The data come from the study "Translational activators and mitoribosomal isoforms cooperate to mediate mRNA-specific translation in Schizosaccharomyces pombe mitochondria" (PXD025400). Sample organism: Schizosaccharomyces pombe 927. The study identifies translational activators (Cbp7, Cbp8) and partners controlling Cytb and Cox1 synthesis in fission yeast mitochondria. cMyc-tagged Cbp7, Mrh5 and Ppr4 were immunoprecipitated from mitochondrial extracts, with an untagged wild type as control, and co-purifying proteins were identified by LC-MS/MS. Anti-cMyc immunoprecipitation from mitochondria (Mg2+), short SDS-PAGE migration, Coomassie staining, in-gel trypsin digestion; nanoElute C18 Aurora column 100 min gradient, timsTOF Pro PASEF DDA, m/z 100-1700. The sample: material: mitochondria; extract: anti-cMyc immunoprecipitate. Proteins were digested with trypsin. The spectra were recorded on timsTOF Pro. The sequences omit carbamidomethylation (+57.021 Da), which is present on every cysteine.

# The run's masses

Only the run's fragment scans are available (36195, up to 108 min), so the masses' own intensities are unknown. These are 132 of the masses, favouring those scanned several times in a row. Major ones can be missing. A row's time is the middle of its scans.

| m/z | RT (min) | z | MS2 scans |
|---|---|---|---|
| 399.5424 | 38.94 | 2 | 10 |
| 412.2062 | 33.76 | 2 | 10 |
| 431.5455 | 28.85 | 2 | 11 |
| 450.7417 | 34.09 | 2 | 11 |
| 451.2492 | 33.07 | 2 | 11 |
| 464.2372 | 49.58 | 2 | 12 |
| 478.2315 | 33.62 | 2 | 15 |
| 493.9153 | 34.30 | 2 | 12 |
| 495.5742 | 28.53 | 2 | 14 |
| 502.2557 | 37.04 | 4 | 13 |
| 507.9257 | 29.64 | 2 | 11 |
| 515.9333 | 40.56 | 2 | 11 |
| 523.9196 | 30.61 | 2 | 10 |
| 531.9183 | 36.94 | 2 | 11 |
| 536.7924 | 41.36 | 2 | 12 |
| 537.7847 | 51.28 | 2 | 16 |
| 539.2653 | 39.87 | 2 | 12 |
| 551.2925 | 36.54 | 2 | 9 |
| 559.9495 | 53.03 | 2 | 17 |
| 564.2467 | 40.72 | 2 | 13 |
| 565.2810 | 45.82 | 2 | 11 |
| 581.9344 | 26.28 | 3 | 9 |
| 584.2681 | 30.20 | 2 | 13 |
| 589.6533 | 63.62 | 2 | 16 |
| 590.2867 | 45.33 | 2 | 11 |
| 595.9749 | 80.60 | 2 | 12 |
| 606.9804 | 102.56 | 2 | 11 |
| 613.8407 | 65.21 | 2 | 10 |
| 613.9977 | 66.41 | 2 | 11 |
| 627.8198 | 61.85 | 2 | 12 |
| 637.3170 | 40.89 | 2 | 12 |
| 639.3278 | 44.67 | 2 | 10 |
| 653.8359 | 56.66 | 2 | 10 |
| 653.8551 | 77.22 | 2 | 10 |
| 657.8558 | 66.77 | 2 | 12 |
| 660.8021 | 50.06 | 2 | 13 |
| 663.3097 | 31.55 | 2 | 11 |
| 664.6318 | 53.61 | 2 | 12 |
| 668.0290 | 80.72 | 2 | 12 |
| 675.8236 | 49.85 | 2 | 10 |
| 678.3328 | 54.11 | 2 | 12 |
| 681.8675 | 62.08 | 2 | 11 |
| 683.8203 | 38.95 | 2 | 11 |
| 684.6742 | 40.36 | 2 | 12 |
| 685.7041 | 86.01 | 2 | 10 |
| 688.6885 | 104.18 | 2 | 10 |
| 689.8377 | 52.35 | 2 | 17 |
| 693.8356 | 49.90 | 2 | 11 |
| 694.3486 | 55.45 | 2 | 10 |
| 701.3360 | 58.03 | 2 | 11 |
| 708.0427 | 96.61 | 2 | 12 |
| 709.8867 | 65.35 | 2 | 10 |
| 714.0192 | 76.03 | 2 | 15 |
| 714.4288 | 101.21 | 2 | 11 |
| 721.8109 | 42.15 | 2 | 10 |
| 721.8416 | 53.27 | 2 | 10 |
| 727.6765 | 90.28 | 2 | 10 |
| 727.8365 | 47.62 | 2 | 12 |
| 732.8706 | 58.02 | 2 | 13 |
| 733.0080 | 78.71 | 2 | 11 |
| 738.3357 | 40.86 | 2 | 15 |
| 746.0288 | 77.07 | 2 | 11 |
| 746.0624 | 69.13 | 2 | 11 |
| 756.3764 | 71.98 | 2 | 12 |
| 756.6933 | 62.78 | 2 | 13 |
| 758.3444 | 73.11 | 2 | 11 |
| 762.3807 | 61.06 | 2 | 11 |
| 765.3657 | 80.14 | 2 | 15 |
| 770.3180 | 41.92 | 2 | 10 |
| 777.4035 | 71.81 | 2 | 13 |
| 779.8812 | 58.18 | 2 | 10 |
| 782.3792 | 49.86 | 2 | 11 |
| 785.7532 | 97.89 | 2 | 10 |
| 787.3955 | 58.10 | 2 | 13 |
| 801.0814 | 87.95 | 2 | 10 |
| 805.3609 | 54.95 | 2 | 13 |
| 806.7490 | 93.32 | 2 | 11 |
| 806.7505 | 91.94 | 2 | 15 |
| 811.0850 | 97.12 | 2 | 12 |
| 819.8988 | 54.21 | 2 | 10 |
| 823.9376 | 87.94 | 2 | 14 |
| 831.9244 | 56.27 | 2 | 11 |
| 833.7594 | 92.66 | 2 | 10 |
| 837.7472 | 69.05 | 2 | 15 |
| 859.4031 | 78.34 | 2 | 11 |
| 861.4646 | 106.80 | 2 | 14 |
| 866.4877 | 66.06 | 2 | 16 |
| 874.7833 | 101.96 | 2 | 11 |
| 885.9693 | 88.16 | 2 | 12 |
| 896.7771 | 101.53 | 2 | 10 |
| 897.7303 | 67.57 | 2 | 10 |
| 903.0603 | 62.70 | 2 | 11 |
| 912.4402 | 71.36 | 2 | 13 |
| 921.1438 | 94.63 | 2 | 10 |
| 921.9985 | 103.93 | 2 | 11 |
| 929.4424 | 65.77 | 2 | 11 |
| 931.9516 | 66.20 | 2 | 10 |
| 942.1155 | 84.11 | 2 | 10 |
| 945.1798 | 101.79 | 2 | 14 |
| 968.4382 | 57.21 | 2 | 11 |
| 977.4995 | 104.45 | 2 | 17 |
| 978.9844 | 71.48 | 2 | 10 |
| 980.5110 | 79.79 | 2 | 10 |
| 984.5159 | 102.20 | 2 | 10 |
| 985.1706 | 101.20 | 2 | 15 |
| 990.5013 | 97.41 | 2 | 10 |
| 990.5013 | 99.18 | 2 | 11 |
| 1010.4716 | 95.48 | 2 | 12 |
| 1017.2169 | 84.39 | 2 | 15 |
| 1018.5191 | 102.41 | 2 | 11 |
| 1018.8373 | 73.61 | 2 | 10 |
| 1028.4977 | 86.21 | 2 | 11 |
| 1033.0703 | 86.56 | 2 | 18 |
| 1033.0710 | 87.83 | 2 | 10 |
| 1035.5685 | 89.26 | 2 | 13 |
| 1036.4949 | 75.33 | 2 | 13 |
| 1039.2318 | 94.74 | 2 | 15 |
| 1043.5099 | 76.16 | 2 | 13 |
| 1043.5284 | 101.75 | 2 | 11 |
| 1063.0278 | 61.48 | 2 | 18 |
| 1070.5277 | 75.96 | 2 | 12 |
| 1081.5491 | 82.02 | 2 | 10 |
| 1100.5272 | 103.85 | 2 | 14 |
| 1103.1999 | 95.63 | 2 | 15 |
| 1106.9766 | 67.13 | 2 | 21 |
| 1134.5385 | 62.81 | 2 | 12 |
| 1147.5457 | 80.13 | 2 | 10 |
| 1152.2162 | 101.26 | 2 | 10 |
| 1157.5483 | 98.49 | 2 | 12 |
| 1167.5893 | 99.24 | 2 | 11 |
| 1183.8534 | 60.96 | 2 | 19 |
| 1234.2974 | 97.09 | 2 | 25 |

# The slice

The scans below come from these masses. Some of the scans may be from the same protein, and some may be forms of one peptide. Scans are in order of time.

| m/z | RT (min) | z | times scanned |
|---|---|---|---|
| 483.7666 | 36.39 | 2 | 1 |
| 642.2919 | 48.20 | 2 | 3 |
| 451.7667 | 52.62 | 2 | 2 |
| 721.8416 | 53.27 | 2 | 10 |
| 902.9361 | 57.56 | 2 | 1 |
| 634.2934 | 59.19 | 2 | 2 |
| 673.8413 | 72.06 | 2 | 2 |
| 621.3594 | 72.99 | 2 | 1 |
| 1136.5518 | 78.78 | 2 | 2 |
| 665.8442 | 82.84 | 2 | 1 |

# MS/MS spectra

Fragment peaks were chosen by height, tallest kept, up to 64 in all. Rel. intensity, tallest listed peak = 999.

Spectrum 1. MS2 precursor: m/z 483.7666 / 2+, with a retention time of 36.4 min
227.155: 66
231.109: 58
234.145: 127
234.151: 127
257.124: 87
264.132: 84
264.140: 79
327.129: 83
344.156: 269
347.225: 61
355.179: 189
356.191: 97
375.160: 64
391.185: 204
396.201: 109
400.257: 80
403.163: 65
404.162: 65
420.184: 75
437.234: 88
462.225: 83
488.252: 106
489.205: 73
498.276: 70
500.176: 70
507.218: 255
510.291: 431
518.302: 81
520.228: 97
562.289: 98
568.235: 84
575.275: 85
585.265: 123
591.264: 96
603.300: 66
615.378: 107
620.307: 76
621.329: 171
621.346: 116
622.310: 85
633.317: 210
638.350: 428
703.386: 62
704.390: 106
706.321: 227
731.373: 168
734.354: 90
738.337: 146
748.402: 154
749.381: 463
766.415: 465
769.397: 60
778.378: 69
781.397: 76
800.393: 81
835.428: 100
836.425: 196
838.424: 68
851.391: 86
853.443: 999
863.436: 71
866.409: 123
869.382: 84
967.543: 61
Peak labels: 234.145 (y2 +SK) | 347.225 (y3 +L) | 510.291 (y4 +Y) | 638.350 (y5 +Q) | 766.415 (y6 +Q) | 853.443 (y7 +S) | 620.307 (b5) | 621.329 (y5-NH3) | 748.402 (y6-H2O) | 749.381 (y6-NH3) | 835.428 (y7-H2O) | 836.425 (y7-NH3) | 257.124 (QQ internal) | 344.156 (SQQ internal) | 507.218 (SQQY internal)
Match: LSQQYLSK, very strong

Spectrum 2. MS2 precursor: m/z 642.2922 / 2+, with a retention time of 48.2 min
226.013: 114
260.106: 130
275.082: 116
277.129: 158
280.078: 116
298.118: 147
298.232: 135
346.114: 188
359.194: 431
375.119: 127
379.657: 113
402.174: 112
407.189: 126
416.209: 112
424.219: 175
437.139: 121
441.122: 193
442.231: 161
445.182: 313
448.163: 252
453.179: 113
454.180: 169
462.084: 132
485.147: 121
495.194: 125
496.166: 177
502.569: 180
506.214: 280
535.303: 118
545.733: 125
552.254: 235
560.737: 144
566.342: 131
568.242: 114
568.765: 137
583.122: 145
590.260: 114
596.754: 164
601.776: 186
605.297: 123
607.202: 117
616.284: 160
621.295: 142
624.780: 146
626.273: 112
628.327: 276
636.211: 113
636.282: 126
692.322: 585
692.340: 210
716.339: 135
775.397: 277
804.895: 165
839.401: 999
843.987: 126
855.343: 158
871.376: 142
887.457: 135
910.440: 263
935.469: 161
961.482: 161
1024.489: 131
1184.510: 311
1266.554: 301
Peak labels: 359.194 (y3 +PDK) | 605.297 (y5 +VM(ox)) | 692.322 (y6 +S) | 839.401 (y7 +F) | 910.440 (y8 +A) | 1024.489 (y9 +N) | 1184.510 (y10 +C) | 260.106 (b2 +VC) | 445.182 (b4 +NA) | 442.231 (y4-CH4SO) | 628.327 (y6-CH4SO) | 775.397 (y7-CH4SO)
Match: VCNAFSVM(ox)PDK, very strong

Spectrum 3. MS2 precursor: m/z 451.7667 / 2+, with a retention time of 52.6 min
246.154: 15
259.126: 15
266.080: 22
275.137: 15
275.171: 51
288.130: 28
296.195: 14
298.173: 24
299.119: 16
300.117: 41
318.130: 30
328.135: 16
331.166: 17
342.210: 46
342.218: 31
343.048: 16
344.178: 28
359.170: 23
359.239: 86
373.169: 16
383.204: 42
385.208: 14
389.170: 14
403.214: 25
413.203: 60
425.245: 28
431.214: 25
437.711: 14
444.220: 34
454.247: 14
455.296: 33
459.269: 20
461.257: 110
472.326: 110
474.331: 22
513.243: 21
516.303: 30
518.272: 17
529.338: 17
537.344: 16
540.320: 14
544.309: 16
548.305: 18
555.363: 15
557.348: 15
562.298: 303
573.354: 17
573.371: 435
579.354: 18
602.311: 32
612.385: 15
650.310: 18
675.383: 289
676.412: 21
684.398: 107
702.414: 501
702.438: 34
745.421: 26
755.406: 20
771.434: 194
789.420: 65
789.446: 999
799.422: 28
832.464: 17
Peak labels: 246.154 (y2 +AR) | 359.239 (y3 +L) | 472.326 (y4 +L) | 573.371 (y5 +T) | 702.414 (y6 +E) | 789.446 (y7 +S) | 431.214 (b4) | 342.210 (y3-NH3) | 455.296 (y4-NH3) | 555.363 (y5-H2O) | 684.398 (y6-H2O) | 771.434 (y7-H2O) | 413.203 (b4-H2O) | 300.117 (SET-H2O internal) | 318.130 (SET internal)
Match: LSETLLAR, very strong

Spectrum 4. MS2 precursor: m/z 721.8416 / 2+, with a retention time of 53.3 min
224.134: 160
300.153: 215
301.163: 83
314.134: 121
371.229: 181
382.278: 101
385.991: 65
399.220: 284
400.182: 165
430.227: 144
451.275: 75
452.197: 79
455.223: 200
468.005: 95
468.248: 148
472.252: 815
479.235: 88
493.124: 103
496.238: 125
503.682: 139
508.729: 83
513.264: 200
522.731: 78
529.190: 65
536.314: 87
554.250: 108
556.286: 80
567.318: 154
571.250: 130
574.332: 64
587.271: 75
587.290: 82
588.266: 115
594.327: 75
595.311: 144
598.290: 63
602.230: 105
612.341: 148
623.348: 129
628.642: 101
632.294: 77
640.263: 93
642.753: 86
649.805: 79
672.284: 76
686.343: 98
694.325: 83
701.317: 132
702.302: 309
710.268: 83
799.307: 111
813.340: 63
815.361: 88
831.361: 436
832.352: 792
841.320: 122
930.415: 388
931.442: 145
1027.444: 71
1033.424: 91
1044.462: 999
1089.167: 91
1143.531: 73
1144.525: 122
Peak labels: 472.252 (y4) | 587.271 (y5 +D) | 702.302 (y6 +D) | 831.361 (y7 +E) | 930.415 (y8 +V) | 1044.462 (y9 +N) | 522.731 (y9 2+) | 1143.531 (y10 +V) | 300.153 (b3 +LDA) | 399.220 (b4 +V) | 513.264 (b5 +N) | 612.341 (b6 +V) | 455.223 (y4-NH3) | 813.340 (y7-H2O) | 1027.444 (y9-NH3) | 496.238 (b5-NH3) | 594.327 (b6-H2O) | 595.311 (b6-NH3) | 371.229 (a4) | 400.182 (DAVN internal)
Match: LDAVNVEDDPEAR, very strong

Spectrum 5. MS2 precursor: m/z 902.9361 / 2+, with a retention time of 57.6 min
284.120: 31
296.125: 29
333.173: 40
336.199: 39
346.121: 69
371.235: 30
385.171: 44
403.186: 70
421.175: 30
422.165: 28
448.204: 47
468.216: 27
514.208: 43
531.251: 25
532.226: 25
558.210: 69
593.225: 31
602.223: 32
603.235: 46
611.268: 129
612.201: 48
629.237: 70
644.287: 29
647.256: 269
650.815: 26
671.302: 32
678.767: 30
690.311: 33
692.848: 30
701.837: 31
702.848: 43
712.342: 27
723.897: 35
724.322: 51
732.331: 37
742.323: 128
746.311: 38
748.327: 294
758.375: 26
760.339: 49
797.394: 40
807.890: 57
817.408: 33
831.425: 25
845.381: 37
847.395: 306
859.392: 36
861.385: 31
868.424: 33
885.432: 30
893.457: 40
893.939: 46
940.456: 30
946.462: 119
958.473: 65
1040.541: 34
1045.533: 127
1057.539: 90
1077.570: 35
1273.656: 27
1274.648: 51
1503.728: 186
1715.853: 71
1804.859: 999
Peak labels: 333.173 (y3 +GEK) | 448.204 (y4 +D) | 611.268 (y5 +Y) | 748.327 (y6 +H) | 847.395 (y7 +V) | 946.462 (y8 +V) | 1045.533 (y9 +V) | 1273.656 (y11 +DI) | 701.837 (y12 2+ +E) | 1503.728 (y13 +T) | 403.186 (b4) | 532.226 (b5 +E) | 647.256 (b6 +D) | 760.339 (b7 +I) | 859.392 (b8 +V) | 958.473 (b9 +V) | 1057.539 (b10 +V) | 692.848 (y12-H2O 2+) | 807.890 (y14-H2O 2+) | 284.120 (b3-H2O) | 385.171 (b4-H2O) | 514.208 (b5-H2O) | 629.237 (b6-H2O) | 742.323 (b7-H2O) | 940.456 (b9-H2O) | 893.939 (parent-H2O 2+) | 1804.859 (parent)
Match: ATETEDIVVVHYDGEK, very strong

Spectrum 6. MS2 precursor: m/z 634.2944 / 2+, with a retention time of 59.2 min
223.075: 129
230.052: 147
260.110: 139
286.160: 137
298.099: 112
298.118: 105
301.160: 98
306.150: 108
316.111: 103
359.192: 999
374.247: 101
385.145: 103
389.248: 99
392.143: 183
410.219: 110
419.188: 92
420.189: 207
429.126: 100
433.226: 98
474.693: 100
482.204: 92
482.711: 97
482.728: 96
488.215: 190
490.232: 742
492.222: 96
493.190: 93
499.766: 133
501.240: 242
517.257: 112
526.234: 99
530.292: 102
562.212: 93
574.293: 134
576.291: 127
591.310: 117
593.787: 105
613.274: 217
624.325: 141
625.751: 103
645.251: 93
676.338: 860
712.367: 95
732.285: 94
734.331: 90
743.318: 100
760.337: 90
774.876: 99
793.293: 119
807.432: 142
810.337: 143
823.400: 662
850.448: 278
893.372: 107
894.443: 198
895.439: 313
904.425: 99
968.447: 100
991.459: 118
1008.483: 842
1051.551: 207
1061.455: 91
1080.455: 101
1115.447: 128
Against scan 2, this peptide measures about 16.00 Da lighter. Shared peaks include scan 2's b2 and y3. Shifted by that mass: scan 2's y6 to 676.338, y7 to 823.400, y8 to 894.443, y9 to 1008.483.
Peak labels: 359.192 (y3 +PDK) | 490.232 (y4 +M) | 676.338 (y6 +SV) | 823.400 (y7 +F) | 894.443 (y8 +A) | 1008.483 (y9 +N) | 260.110 (b2 +VC) | 991.459 (y9-NH3) | 760.337 (b7-H2O) | 420.189 (NAFS internal) | 493.190 (CNAF internal)
Match: VCNAFSVMPDK, very strong

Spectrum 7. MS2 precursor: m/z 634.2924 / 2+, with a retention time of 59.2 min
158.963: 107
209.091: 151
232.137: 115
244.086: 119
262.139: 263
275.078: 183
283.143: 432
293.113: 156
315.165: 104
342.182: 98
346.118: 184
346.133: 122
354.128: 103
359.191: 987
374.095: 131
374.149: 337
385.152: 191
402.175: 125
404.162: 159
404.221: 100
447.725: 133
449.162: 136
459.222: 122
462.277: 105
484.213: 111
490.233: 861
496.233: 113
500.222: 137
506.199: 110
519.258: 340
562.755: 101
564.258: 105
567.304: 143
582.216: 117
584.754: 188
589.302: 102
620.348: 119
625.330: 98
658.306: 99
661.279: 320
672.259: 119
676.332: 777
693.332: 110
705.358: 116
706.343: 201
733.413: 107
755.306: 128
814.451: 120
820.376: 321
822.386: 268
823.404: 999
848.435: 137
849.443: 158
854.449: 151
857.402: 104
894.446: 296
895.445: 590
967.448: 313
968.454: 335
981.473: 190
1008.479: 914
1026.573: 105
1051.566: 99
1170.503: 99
Same precursor as scan 6 and at about the same time. Recurring here: scan 6's y3, y4, y6, y7, y8 and y9.
Peak labels: 262.139 (y2 +DK) | 359.191 (y3 +P) | 490.233 (y4 +M) | 589.302 (y5 +V) | 676.332 (y6 +S) | 823.404 (y7 +F) | 894.446 (y8 +A) | 447.725 (y8 2+) | 1008.479 (y9 +N) | 584.754 (y10 2+ +C) | 374.149 (b3 +VCN) | 496.233 (y9-NH3 2+) | 661.279 (b6-H2O) | 275.078 (CN internal) | 346.118 (CNA internal)
Match: VCNAFSVMPDK, very strong

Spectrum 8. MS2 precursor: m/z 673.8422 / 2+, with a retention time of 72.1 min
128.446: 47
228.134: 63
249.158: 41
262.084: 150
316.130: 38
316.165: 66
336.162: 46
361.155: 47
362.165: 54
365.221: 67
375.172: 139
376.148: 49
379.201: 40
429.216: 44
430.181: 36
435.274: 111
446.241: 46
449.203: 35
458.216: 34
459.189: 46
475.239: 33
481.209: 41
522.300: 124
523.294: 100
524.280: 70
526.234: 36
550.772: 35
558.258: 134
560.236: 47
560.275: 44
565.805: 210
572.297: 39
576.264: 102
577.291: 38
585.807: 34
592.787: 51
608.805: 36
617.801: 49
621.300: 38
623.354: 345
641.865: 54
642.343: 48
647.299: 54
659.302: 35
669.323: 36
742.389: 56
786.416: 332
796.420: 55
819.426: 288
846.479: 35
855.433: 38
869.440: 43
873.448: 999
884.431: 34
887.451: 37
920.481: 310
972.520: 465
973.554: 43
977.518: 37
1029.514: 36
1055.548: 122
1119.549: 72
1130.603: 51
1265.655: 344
Peak labels: 435.274 (y3 +FLR) | 522.300 (y4 +S) | 623.354 (y5 +T) | 786.416 (y6 +Y) | 873.448 (y7 +S) | 972.520 (y8 +V) | 1119.549 (y9 +M(ox)) | 560.275 (y9 2+) | 228.134 (b2 +LN) | 375.172 (b3 +M(ox)) | 855.433 (y7-H2O) | 1055.548 (y9-CH4SO) | 262.084 (NM(ox) internal) | 361.155 (NM(ox)V internal)
Match: LNM(ox)VSYTSFLR, very strong

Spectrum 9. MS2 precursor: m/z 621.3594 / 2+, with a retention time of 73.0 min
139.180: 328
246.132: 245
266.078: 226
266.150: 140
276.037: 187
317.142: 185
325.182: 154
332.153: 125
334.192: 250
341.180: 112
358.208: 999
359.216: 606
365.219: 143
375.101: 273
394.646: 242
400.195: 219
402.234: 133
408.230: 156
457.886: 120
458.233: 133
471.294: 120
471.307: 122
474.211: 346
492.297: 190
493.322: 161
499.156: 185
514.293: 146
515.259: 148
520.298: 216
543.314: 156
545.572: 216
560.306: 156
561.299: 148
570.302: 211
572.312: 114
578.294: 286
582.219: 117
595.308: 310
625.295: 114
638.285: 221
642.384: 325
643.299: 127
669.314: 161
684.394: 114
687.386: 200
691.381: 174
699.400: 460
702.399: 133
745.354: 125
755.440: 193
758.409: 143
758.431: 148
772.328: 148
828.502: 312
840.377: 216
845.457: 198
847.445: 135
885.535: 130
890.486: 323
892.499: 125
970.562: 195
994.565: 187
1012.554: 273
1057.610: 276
Peak labels: 358.208 (y3 +PNK) | 471.294 (y4 +I) | 699.400 (y6 +DI) | 970.562 (y9 +SAL) | 543.314 (b6) | 520.298 (y10-H2O 2+) | 341.180 (b4-H2O)
Match: ALSSALDIIPNK, strong

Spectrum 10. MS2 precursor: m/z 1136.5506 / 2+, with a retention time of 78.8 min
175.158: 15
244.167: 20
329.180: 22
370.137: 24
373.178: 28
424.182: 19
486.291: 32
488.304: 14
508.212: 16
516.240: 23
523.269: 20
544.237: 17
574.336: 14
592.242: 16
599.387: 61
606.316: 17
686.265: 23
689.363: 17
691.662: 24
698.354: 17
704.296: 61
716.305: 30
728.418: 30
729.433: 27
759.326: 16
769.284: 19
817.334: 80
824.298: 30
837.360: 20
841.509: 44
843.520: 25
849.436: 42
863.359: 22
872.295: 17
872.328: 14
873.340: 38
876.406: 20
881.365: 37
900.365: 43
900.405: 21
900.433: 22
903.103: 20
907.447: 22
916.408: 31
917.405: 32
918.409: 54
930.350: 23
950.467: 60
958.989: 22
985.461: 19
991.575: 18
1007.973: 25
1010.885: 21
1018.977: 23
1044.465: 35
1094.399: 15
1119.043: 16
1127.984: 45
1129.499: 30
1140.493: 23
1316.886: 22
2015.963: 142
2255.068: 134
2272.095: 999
Peak labels: 244.167 (y2 +PK) | 486.291 (y4 +EL) | 599.387 (y5 +L) | 728.418 (y6 +E) | 841.509 (y7 +L) | 849.436 (y15 2+) | 950.467 (y17 2+ +SD) | 373.178 (b4) | 817.334 (b8) | 916.408 (b9 +V) | 1044.465 (b10 +Q) | 606.316 (y11-NH3 2+) | 686.265 (b7-NH3) | 1140.493 (b11-H2O) | 2272.095 (parent) | 917.405 (b9 isotope)
Match: DGSLSDQNVQNGSELELELPK, very strong

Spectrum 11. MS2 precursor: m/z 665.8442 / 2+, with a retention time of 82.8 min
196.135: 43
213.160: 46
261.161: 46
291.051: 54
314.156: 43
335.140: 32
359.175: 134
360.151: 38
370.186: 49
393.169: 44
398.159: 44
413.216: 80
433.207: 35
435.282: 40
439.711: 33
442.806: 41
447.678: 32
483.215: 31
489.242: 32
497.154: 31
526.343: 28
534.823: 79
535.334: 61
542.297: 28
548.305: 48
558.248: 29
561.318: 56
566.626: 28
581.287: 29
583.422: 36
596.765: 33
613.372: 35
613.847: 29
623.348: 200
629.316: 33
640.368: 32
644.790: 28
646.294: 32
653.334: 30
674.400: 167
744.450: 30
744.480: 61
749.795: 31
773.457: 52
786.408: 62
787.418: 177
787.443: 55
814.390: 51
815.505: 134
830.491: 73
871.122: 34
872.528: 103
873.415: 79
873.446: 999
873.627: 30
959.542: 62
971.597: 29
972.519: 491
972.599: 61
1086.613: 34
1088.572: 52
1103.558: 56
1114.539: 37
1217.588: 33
Relative to scan 8, this peptide measures about 16.00 Da lighter. Shared peaks include that scan's y5, y6, y7 and y8. Moved by the same mass: that scan's b3 to 359.175, y9 to 1103.558.
Peak labels: 623.348 (y5) | 786.408 (y6 +Y) | 873.446 (y7 +S) | 972.519 (y8 +V) | 1103.558 (y9 +M) | 1217.588 (y10 +N) | 359.175 (b3 +LNM) | 261.161 (FL internal)
Match: LNMVSYTSFLR, very strong
Looks chimeric with: TAAEEGVISLWR (2+, m/z 666.35): 561.318 (y4) | 674.400 (y5) | 830.491 (y7) | 1088.572 (y9)

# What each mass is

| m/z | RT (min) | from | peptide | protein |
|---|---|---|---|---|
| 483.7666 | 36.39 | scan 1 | LSQQYLSK | bag102 |
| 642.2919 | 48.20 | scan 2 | VCNAFSVM(ox)PDK | bag102 |
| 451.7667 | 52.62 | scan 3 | LSETLLAR | bag102 |
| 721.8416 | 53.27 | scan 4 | LDAVNVEDDPEAR | bag102 |
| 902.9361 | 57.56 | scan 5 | ATETEDIVVVHYDGEK | bag102 |
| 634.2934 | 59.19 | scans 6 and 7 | VCNAFSVMPDK | bag102 |
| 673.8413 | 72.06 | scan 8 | LNM(ox)VSYTSFLR | bag102 |
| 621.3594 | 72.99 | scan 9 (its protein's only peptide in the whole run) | ALSSALDIIPNK | tti1 (rests on one peptide) |
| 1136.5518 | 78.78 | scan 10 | DGSLSDQNVQNGSELELELPK | bag102 |
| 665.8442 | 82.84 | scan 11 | LNMVSYTSFLR | bag102 |

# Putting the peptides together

- Scans 1, 2, 3, 4, 5, 6, 7, 8, 10 and 11: 7 peptides of BAG family molecular chaperone regulator 1B (bag102, O59739). These scans cover residues 35-50, 60-70, 72-82, 94-114, 158-165, 169-181 and 190-197 of its 206 residues.